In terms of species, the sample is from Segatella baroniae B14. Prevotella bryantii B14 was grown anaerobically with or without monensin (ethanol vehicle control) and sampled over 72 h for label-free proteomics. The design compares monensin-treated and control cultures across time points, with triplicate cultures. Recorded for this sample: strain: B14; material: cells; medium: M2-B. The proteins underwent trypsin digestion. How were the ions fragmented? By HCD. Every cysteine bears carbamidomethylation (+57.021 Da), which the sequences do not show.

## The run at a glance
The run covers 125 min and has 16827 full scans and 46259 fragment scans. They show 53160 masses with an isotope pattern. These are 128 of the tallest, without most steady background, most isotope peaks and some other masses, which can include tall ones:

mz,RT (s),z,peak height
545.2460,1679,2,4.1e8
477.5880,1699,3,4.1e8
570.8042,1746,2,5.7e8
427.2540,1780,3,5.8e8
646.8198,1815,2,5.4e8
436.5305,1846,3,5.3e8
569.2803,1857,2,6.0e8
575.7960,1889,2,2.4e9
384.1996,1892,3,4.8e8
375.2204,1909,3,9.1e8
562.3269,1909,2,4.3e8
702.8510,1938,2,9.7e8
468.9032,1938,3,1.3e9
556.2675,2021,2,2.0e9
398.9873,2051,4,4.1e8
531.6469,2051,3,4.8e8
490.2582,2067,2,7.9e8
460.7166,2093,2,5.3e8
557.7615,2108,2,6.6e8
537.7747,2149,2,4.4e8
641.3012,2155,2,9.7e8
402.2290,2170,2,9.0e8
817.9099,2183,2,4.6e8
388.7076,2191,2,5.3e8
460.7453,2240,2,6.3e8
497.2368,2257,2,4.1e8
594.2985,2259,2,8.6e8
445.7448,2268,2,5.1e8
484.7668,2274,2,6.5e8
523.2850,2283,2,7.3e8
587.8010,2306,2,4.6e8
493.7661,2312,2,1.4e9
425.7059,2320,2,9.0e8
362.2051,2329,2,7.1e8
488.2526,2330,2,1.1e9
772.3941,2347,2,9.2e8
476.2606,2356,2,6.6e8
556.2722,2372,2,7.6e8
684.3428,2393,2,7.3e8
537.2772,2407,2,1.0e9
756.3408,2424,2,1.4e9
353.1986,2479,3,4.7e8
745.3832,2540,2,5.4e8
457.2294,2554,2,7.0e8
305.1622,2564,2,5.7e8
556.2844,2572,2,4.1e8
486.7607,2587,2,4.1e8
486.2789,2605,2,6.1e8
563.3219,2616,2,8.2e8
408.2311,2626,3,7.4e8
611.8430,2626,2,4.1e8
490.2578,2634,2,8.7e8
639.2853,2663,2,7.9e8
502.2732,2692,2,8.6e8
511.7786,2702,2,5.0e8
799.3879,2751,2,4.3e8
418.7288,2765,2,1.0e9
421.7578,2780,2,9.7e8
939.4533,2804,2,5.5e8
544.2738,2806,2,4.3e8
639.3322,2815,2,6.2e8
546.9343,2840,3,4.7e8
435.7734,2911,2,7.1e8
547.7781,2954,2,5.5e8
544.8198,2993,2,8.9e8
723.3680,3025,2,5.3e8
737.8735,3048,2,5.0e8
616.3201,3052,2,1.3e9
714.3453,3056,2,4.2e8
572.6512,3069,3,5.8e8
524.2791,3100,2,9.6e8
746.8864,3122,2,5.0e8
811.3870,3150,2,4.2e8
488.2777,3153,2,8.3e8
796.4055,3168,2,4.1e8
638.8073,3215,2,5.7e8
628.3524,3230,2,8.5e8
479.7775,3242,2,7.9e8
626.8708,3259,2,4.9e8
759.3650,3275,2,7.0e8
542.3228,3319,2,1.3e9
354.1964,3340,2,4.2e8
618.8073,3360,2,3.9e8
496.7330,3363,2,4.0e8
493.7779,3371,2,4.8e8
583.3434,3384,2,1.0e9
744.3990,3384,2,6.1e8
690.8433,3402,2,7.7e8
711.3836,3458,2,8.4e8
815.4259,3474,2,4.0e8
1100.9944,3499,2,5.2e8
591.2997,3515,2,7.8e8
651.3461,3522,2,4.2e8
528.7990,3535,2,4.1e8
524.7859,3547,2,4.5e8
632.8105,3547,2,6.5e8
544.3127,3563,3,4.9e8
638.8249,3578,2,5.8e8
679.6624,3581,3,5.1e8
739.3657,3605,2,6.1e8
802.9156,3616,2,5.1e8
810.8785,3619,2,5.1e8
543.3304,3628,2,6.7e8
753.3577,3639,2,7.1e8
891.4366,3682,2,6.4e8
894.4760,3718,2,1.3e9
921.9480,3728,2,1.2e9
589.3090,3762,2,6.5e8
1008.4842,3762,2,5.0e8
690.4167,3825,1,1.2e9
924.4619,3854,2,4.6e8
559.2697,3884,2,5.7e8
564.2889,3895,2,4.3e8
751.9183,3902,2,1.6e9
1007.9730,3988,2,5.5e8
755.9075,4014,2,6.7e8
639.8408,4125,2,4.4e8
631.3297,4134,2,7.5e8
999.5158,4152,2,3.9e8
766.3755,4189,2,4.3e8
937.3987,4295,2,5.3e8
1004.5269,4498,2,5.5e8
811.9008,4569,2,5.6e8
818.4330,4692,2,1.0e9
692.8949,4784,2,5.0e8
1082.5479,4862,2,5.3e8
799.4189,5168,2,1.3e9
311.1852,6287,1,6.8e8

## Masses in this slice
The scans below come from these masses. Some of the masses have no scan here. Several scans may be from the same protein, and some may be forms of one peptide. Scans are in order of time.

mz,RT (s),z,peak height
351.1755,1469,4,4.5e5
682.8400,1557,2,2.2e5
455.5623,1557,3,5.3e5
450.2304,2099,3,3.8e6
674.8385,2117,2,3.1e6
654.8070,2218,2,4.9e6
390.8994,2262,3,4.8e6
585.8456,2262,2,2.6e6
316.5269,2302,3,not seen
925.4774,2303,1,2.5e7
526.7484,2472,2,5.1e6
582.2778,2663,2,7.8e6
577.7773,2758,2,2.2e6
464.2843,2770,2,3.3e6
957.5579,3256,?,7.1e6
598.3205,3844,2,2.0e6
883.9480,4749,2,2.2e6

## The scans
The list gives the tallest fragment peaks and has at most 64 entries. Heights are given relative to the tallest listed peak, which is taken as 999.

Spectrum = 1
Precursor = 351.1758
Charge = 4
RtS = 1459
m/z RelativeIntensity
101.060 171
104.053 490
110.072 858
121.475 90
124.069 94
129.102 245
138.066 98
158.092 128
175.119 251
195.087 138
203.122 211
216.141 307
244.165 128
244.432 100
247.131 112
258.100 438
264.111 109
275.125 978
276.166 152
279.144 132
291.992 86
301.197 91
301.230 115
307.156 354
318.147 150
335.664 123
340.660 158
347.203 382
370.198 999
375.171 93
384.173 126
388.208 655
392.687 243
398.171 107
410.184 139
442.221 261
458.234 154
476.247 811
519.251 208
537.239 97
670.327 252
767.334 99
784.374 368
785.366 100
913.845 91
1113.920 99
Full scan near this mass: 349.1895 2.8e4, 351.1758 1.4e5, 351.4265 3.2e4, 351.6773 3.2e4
Marked peaks: no ion series assigned
Top candidate: no reliable match

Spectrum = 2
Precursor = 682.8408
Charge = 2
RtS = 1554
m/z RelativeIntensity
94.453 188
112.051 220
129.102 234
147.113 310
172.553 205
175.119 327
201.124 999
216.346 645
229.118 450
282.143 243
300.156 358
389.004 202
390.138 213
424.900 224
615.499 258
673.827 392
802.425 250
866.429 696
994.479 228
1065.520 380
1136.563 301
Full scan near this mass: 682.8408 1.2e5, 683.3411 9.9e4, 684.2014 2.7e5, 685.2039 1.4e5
Marked peaks:
- 129.102: y1-18
- 147.113: y1
- 201.124: a2
- 229.118: b2
- 282.143: b3-18
- 300.156: b3
- 673.827: parent-18^2
- 802.425: y7-64
- 866.429: y7
- 994.479: y8
- 1065.520: y9
- 1136.563: y10
Top candidate: EVAAQTM[+15.9949]DEVKK 90%
Source protein: Tryptophan--tRNA ligase (trpS, D8DZI2, Segatella baroniae)

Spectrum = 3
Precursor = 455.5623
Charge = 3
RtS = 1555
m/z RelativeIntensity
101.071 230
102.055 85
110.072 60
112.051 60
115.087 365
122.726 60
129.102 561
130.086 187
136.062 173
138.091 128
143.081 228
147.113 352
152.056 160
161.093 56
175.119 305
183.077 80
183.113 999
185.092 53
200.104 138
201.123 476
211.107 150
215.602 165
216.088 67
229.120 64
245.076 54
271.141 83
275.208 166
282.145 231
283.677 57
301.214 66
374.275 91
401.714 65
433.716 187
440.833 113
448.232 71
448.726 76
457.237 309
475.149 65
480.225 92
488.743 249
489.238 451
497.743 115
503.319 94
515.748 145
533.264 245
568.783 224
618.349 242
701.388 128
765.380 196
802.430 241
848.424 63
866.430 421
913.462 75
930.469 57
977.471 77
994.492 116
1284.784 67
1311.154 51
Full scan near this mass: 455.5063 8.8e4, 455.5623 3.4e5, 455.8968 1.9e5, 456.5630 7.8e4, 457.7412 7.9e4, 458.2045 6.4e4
The same neutral mass as scan 2, at another charge and at about the same time. The peaks in common include that scan's b2, y1, y7 and y8.
Marked peaks:
- 101.071: Imm-Q
- 102.055: a1
- 115.087: int. AA-28
- 129.102: y1-18
- 130.086: y1-17
- 143.081: int. AA
- 147.113: y1
- 200.104: int. AQ
- 201.123: a2
- 211.107: b2-18
- 229.120: b2
- 245.076: int. DE
- 271.141: int. AAQ
- 275.208: y2
- 282.145: b3-18
- 374.275: y3
- 433.716: y7^2
- 488.743: y8-18^2
- 489.238: y8-17^2
- 497.743: y8^2
- 503.319: y4
- 533.264: y9^2
- 568.783: y10^2
- 618.349: y5
- 701.388: y6-64
- 765.380: y6
- 802.430: y7-64
- 848.424: y7-18
- 866.430: y7
- 977.471: y8-17
- 994.492: y8
Top candidate: EVAAQTM[+15.9949]DEVKK 99%
Source protein: Tryptophan--tRNA ligase (trpS, D8DZI2, Segatella baroniae)

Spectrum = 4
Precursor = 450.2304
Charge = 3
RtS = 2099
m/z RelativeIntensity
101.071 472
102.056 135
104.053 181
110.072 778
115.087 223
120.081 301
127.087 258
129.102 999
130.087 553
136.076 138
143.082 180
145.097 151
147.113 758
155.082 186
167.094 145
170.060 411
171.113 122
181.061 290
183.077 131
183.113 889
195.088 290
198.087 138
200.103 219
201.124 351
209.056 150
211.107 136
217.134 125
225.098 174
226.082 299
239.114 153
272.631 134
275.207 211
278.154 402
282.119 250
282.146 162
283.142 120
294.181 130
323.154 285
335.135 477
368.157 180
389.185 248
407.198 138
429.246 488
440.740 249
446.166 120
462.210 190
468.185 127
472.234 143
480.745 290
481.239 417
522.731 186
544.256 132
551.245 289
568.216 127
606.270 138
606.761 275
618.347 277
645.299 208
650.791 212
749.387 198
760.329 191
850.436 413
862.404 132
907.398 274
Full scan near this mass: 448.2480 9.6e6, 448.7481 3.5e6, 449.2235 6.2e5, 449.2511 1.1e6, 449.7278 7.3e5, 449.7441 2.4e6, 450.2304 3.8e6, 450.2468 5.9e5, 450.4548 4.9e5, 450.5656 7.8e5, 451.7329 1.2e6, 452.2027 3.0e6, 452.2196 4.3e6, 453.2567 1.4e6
Against scan 3, the neutral mass is about 16.00 Da lighter. Recurring here: scan 3's y1, y2 and y5. Moved by the same mass: that scan's y6 to 749.387, y7 to 850.436.
Marked peaks:
- 101.071: Imm-Q
- 102.056: a1
- 104.053: Imm-M
- 129.102: y1-18
- 130.087: y1-17
- 147.113: y1
- 201.124: a2
- 211.107: b2-18
- 275.207: y2
- 282.146: b3-18
- 480.745: y8-18^2
- 481.239: b5-18
- 618.347: y5
- 749.387: y6
- 850.436: y7
Top candidate: EVAAQTMDEVKK 90%
Source protein: Tryptophan--tRNA ligase (trpS, D8DZI2, Segatella baroniae)
Probable second peptide in the scan: QNGPTAQGHFDTHEMK (4+, m/z 450.20): y2 278.154, y3 407.198, y4 544.256, y5 645.299, y6 760.329, y7 907.398

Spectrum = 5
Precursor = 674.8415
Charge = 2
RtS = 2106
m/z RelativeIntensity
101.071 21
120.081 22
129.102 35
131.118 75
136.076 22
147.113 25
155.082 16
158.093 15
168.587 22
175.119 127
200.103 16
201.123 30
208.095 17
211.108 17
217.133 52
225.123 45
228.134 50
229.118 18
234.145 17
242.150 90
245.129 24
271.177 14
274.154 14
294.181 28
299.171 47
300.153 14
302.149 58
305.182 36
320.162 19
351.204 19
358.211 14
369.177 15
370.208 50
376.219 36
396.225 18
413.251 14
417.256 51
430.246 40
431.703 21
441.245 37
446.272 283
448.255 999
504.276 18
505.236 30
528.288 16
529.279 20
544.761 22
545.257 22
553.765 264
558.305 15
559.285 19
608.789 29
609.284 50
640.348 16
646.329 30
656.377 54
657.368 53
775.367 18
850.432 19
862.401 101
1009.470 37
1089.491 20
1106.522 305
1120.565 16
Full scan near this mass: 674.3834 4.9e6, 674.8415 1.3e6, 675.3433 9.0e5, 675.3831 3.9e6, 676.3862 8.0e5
Compared with scan 3, the neutral mass is about 16.00 Da lighter. Recurring here: that scan's b2 and y1. Moved by the same mass: scan 3's y7 to 850.432.
Marked peaks:
- 101.071: Imm-Q
- 129.102: y1-18
- 147.113: y1
- 201.123: a2
- 211.108: b2-18
- 229.118: b2
- 300.153: b3
- 850.432: y7
- 1120.565: y10
Top candidate: EVAAQTMDEVKK 90%
Source protein: Tryptophan--tRNA ligase (trpS, D8DZI2, Segatella baroniae)

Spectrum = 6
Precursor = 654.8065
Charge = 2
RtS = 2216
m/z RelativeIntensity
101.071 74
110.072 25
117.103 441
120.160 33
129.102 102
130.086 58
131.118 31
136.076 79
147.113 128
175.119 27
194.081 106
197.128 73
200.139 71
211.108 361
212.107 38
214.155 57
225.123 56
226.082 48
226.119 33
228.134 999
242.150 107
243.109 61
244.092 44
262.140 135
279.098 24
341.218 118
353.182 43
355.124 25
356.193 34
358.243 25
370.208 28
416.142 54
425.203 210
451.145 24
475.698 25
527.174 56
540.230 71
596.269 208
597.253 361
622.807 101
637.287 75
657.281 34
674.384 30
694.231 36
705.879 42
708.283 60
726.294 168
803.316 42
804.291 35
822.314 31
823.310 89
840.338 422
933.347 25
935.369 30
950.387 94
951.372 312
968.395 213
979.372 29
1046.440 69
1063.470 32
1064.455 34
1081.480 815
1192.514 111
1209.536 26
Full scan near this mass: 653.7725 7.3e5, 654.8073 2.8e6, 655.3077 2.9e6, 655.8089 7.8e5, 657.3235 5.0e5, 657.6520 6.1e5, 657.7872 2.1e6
Marked peaks:
- 101.071: Imm-Q
- 129.102: y1-18
- 130.086: y1-17
- 136.076: Imm-Y
- 147.113: y1
- 200.139: a2
- 211.108: b2-17
- 214.155: int. QL-28
- 226.082: int. NE-18
- 228.134: b2
- 242.150: int. QL
- 243.109: int. QN
- 244.092: int. NE
- 262.140: y2
- 279.098: int. DY
- 341.218: b3
- 356.193: int. LQN
- 370.208: int. QLQ
- 416.142: int. NEGD
- 425.203: y3
- 451.145: int. GDYD
- 475.698: y8-18^2
- 540.230: y4
- 596.269: y10-18^2
- 597.253: y5
- 708.283: y6-18
- 726.294: y6
- 823.310: y7-17
- 840.338: y7
- 950.387: y8-18
- 951.372: y8-17
- 968.395: y8
- 1063.470: y9-18
- 1064.455: y9-17
- 1081.480: y9
- 1192.514: y10-17
- 1209.536: y10
Top candidate: VQLQNEGDYDK 99%
Source protein: Tryptophan--tRNA ligase (trpS, D8DZI2, Segatella baroniae)

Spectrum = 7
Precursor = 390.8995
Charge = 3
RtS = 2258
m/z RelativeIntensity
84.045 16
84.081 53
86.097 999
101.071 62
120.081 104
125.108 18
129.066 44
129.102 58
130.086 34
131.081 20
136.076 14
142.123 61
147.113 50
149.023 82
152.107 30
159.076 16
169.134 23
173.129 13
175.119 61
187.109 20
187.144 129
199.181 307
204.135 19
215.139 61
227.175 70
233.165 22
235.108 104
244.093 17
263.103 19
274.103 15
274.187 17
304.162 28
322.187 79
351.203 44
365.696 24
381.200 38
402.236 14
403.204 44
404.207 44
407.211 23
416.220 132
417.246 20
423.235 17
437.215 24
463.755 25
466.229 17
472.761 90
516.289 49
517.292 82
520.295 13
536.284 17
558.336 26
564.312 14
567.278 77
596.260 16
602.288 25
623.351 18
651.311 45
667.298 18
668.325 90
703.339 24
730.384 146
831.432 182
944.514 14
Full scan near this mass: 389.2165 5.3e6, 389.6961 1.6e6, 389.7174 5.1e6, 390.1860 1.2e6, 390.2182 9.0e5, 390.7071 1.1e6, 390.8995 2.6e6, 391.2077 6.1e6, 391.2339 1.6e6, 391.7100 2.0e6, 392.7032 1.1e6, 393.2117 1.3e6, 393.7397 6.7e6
Marked peaks:
- 84.081: Imm-K-17
- 86.097: Imm-L/I
- 129.102: y1-18
- 130.086: y1-17
- 131.081: int. TG-28
- 147.113: y1
- 159.076: int. TG
- 187.109: y2-17
- 187.144: int. LT-28
- 199.181: a2
- 204.135: y2
- 215.139: int. LT
- 227.175: b2
- 274.103: int. TGD
- 365.696: y7^2
- 402.236: y4
- 407.211: y8-18^2
- 416.220: y8^2
- 463.755: y9-18^2
- 472.761: y9^2
- 520.295: y10-18^2
- 558.336: y5
- 730.384: y7
- 831.432: y8
- 944.514: y9
Top candidate: IILTGDRPTGK 99%
Source protein: Tryptophan--tRNA ligase (trpS, D8DZI2, Segatella baroniae)

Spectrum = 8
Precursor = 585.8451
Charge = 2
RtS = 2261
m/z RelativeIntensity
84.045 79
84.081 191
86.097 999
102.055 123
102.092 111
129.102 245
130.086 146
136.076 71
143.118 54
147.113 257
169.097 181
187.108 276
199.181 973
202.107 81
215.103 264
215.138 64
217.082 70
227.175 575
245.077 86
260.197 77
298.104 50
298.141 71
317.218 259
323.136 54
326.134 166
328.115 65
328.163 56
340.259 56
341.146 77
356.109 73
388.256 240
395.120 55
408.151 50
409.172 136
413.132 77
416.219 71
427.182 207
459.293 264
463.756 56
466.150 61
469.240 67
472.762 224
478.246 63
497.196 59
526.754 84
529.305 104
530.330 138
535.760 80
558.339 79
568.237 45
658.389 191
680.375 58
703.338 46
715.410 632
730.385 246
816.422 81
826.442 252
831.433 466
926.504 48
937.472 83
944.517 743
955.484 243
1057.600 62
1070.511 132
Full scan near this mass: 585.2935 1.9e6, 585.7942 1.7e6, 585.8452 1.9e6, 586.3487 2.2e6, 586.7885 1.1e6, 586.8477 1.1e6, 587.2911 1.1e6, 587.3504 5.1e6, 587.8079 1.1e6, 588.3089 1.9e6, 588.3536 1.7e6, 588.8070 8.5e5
Same neutral mass as scan 7, in a different charge state and at about the same time. Shared peaks include that scan's b2, y1, y5, y7, y8, y8^2, y9 and y9^2.
Marked peaks:
- 84.081: Imm-K-17
- 86.097: Imm-L/I
- 129.102: y1-18
- 130.086: y1-17
- 147.113: y1
- 187.108: y2-17
- 199.181: a2
- 215.138: int. LT
- 227.175: b2
- 340.259: b3
- 416.219: y8^2
- 463.756: y9-18^2
- 472.762: y9^2
- 529.305: y10^2
- 558.339: y5
- 730.385: y7
- 831.433: y8
- 926.504: y9-18
- 944.517: y9
- 1057.600: y10
Top candidate: IILTGDRPTGK 99%
Source protein: Tryptophan--tRNA ligase (trpS, D8DZI2, Segatella baroniae)

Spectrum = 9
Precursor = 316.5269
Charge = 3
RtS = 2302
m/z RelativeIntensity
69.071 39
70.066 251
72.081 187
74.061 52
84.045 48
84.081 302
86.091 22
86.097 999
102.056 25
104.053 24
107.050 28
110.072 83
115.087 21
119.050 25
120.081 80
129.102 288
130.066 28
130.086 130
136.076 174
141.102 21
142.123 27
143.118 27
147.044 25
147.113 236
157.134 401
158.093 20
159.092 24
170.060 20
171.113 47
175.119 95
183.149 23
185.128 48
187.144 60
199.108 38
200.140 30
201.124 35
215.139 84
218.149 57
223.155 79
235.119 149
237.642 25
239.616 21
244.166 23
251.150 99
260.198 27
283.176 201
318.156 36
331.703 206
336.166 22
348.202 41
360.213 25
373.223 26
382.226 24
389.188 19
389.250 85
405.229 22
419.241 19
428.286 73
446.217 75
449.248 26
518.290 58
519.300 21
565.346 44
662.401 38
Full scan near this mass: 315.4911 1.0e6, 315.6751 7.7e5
Marked peaks:
- 70.066: Imm-P
- 74.061: y1^2
- 84.081: Imm-K-17
- 86.097: Imm-L/I
- 110.072: Imm-H
- 129.102: y1-18
- 130.086: y1-17
- 147.113: y1
- 157.134: a2
- 171.113: int. TP-28
- 185.128: b2
- 187.144: int. IT-28
- 199.108: int. TP
- 200.140: y2-18
- 201.124: y2-17
- 215.139: int. IT
- 218.149: y2
- 223.155: int. HI-28
- 235.119: int. PH
- 251.150: int. HI
- 283.176: y5^2
- 318.156: int. TPH-18
- 331.703: y6^2
- 336.166: int. TPH
- 348.202: int. PHI
- 373.223: y7-18^2
- 382.226: y7^2
- 419.241: int. HIPA
- 428.286: y4
- 449.248: int. ITPH
- 565.346: y5
- 662.401: y6
Top candidate: AITPHIPAK 99%
Source protein: 4-diphosphocytidyl-2-C-methyl-D-erythritol kinase (ispE, D8DST5, Segatella baroniae)

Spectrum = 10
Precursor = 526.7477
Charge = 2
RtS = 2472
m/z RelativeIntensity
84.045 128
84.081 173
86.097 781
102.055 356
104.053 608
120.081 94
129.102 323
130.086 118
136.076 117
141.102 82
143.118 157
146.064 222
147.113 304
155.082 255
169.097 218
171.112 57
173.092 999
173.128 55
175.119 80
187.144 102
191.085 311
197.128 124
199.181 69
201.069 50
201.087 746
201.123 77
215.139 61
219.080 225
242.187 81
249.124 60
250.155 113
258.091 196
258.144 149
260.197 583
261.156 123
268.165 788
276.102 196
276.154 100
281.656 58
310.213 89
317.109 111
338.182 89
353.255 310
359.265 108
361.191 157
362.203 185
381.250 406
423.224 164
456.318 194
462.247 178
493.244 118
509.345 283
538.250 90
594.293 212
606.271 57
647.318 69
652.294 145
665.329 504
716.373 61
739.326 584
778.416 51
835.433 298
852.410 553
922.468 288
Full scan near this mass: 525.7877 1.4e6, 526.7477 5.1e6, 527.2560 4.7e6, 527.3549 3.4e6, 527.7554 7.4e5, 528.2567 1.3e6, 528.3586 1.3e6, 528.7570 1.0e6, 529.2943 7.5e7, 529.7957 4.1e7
Marked peaks:
- 84.045: Imm-E-18
- 84.081: Imm-K-17
- 86.097: Imm-L/I
- 102.055: Imm-E
- 120.081: Imm-F
- 129.102: y1-18
- 130.086: y1-17
- 147.113: y1
- 173.092: a2
- 201.087: b2
- 258.144: y2-18
- 276.154: y2
- 317.109: int. SND
- 423.224: y3
- 538.250: y4
- 652.294: y5
- 739.326: y6
- 852.410: y7
Top candidate: AELSNDFEK 99%
Source protein: 4-diphosphocytidyl-2-C-methyl-D-erythritol kinase (ispE, D8DST5, Segatella baroniae)

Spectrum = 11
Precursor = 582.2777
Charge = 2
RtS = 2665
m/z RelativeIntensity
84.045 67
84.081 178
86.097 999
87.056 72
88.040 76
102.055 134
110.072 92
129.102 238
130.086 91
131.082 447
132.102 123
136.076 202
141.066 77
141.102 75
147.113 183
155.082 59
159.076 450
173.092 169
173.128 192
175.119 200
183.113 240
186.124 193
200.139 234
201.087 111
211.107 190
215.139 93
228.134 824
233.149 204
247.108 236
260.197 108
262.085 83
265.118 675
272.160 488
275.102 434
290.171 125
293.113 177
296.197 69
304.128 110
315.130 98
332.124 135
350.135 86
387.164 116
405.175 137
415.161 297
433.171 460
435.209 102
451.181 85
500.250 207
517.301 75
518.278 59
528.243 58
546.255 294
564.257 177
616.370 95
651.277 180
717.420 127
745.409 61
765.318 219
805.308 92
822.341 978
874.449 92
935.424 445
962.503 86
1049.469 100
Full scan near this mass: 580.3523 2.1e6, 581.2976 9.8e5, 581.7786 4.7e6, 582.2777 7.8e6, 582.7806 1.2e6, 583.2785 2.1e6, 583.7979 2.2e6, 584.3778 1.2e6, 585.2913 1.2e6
Marked peaks:
- 84.045: Imm-E-18
- 86.097: Imm-L/I
- 87.056: Imm-N
- 102.055: Imm-E
- 175.119: y1
- 200.139: a2
- 211.107: b2-17
- 228.134: b2
- 651.277: y5
- 765.318: y6
- 805.308: y7-17
- 822.341: y7
- 935.424: y8
- 1049.469: y9
Top candidate: LNIGNSEMER with an M+1 precursor 99%
Source protein: 4-diphosphocytidyl-2-C-methyl-D-erythritol kinase (ispE, D8DST5, Segatella baroniae)

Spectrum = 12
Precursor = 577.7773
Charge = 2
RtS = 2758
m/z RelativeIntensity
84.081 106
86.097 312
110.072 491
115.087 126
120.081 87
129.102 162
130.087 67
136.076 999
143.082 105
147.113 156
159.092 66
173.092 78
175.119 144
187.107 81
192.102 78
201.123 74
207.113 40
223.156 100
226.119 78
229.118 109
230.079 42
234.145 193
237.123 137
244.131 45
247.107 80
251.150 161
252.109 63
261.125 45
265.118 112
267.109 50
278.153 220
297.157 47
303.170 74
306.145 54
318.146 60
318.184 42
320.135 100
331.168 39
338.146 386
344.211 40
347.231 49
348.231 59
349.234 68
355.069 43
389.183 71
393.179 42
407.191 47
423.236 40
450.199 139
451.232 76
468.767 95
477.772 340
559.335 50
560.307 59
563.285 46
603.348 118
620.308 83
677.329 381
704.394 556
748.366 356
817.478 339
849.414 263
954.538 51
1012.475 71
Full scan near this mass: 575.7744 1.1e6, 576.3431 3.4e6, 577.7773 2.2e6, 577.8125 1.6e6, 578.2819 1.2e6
Marked peaks:
- 84.081: Imm-K-17
- 86.097: Imm-L/I
- 115.087: a2
- 129.102: y1-18
- 130.087: y1-17
- 136.076: Imm-Y
- 143.082: b2
- 147.113: y1
- 173.092: int. TA
- 237.123: int. YT-28
- 247.107: int. YT-18
- 261.125: y2-17
- 265.118: int. YT
- 278.153: y2
- 306.145: b3
- 389.183: b4-18
- 393.179: y3
- 407.191: b4
- 450.199: y4
- 563.285: y5
- 620.308: y6
- 677.329: y7
- 748.366: y8
- 849.414: y9
- 1012.475: y10
Top candidate: AAYTAGGIGDMK 99%
Source protein: Tryptophan--tRNA ligase (trpS, D8DZI2, Segatella baroniae)

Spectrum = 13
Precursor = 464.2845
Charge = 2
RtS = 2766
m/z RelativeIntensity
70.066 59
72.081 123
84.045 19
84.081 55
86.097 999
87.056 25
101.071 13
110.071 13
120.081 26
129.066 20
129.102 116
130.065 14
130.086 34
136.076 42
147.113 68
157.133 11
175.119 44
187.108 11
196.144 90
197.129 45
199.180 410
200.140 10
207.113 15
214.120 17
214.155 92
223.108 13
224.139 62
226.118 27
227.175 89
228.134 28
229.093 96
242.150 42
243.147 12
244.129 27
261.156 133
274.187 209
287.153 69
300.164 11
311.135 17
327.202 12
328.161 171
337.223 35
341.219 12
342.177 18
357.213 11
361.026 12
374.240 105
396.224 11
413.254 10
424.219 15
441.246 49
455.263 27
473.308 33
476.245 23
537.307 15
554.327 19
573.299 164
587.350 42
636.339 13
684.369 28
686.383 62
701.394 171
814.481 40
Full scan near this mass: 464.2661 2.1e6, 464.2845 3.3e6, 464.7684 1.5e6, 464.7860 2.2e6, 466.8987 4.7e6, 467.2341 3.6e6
Marked peaks:
- 72.081: Imm-V
- 84.081: Imm-K-17
- 86.097: Imm-L/I
- 87.056: Imm-N
- 129.102: y1-18
- 130.086: y1-17
- 147.113: y1
- 199.180: a2
- 200.140: int. LN-28
- 214.120: int. NV
- 227.175: b2
- 228.134: int. LN
- 229.093: int. NN
- 243.147: y2-18
- 244.129: y2-17
- 261.156: y2
- 327.202: int. NVI
- 328.161: int. NNV
- 341.219: b3
- 342.177: int. LNN
- 357.213: y3-17
- 374.240: y3
- 441.246: int. LNNV
- 455.263: b4
- 473.308: y4
- 537.307: b5-17
- 554.327: b5
- 587.350: y5
- 684.369: y6-17
- 701.394: y6
- 814.481: y7
Top candidate: LLNNVINK 99%
Source protein: Tryptophan--tRNA ligase (trpS, D8DZI2, Segatella baroniae)

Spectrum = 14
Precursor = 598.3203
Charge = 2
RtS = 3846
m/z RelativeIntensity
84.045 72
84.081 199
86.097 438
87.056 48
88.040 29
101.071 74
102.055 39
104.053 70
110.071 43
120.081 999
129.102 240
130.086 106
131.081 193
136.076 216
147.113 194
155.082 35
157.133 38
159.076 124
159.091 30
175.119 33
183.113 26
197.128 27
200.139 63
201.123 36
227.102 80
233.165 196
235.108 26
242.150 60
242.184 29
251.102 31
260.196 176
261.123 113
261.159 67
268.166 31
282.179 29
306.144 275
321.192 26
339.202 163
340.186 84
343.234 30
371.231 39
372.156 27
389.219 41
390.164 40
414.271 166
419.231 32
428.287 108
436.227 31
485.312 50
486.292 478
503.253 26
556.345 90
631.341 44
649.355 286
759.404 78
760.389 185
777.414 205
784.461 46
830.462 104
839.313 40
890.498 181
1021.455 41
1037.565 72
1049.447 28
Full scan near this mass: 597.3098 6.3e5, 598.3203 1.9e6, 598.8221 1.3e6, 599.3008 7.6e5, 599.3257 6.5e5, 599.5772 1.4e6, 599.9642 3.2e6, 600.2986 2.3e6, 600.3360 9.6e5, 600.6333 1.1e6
Marked peaks:
- 84.045: Imm-E-18
- 84.081: Imm-K-17
- 86.097: Imm-L/I
- 101.071: Imm-Q
- 102.055: Imm-E
- 120.081: Imm-F
- 129.102: y1-18
- 130.086: y1-17
- 131.081: a2
- 136.076: Imm-Y
- 147.113: y1
- 159.076: b2
- 227.102: int. PE
- 233.165: int. FL-28
- 242.150: int. LQ
- 242.184: y2-18
- 260.196: y2
- 261.123: int. YP
- 261.159: int. FL
- 306.144: b3
- 340.186: int. PEL
- 371.231: y3-18
- 372.156: int. YPE-18
- 389.219: int. FLQ
- 390.164: int. YPE
- 419.231: b4
- 486.292: y4
- 503.253: int. YPEL
- 631.341: y5-18
- 649.355: y5
- 759.404: y6-18
- 760.389: y6-17
- 777.414: y6
- 890.498: y7
- 1037.565: y8
Top candidate: SAFLQYPELK 99%
Source protein: 4-diphosphocytidyl-2-C-methyl-D-erythritol kinase (ispE, D8DST5, Segatella baroniae)

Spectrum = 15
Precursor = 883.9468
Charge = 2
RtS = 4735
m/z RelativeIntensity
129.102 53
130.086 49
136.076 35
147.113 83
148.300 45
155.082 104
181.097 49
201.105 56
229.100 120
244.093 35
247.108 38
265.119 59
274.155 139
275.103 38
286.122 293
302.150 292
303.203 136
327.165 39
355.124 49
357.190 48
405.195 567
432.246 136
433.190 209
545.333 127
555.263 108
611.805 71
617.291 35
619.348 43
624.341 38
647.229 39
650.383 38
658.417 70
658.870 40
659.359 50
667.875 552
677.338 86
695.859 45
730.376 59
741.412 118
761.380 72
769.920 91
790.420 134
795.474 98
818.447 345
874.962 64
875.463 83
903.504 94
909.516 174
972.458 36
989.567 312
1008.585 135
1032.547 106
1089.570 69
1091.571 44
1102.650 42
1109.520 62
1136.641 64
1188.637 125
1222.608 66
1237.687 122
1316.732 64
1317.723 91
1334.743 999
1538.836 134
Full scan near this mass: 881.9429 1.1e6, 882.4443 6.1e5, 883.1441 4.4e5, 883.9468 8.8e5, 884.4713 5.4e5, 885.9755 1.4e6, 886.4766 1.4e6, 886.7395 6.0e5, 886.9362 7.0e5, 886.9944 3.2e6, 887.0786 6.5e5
Marked peaks:
- 129.102: y1-18
- 130.086: y1-17
- 136.076: Imm-Y
- 147.113: y1
- 265.119: a2
- 275.103: b2-18
- 647.229: b5-18
- 650.383: y5
- 989.567: y8
- 1102.650: y9
Top candidate: EYEQDIPEIYNILK 90%
Source protein: Tryptophan--tRNA ligase (trpS, D8DZI2, Segatella baroniae)

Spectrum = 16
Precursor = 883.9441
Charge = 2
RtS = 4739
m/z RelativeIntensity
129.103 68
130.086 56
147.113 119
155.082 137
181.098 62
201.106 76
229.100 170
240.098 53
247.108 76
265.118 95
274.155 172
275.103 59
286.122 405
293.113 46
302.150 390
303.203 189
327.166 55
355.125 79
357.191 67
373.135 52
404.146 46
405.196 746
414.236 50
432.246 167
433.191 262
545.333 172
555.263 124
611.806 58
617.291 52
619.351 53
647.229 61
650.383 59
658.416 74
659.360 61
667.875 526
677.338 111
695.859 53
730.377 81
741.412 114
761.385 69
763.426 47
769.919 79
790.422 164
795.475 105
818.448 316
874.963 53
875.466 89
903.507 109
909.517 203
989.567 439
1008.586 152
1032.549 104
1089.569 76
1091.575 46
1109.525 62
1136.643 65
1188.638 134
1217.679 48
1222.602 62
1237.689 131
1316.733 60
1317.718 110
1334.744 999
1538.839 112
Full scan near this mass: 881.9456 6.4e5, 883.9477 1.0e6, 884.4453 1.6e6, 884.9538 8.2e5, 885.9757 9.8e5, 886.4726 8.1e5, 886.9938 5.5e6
The same precursor as scan 15 and at about the same time. Shared peaks include scan 15's y1, y5 and y8.
Marked peaks:
- 129.103: y1-18
- 130.086: y1-17
- 147.113: y1
- 265.118: a2
- 275.103: b2-18
- 293.113: b2
- 404.146: b3-18
- 647.229: b5-18
- 650.383: y5
- 989.567: y8
- 1217.679: y10
Top candidate: EYEQDIPEIYNILK 90%
Source protein: Tryptophan--tRNA ligase (trpS, D8DZI2, Segatella baroniae)

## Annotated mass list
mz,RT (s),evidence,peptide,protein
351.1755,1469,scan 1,no label,-
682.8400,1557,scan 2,EVAAQTM[+15.9949]DEVKK,trpS
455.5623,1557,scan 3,EVAAQTM[+15.9949]DEVKK,trpS
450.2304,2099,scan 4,EVAAQTMDEVKK,trpS
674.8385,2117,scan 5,EVAAQTMDEVKK,trpS
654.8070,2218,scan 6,VQLQNEGDYDK,trpS
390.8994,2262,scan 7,IILTGDRPTGK,trpS
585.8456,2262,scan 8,IILTGDRPTGK,trpS
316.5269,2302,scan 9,AITPHIPAK,ispE
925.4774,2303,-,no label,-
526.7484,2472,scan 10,AELSNDFEK,ispE
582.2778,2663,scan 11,LNIGNSEMER with an M+1 precursor,ispE
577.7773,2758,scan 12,AAYTAGGIGDMK,trpS
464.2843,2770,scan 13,LLNNVINK,trpS
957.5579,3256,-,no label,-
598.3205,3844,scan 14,SAFLQYPELK,ispE
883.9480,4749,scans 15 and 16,EYEQDIPEIYNILK,trpS

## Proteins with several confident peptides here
- Scans 2, 3, 4, 5, 6, 7, 8, 12, 13, 15 and 16: 6 peptides of Tryptophan--tRNA ligase (trpS, D8DZI2, Segatella baroniae). These scans cover residues 4-14, 28-38, 274-285, 289-296, 307-320 and 328-339 of its 362 residues.
- Scans 9, 10, 11 and 14: 4 peptides of 4-diphosphocytidyl-2-C-methyl-D-erythritol kinase (ispE, D8DST5, Segatella baroniae). These scans cover residues 122-131, 190-198 and 213-231 of its 281 residues.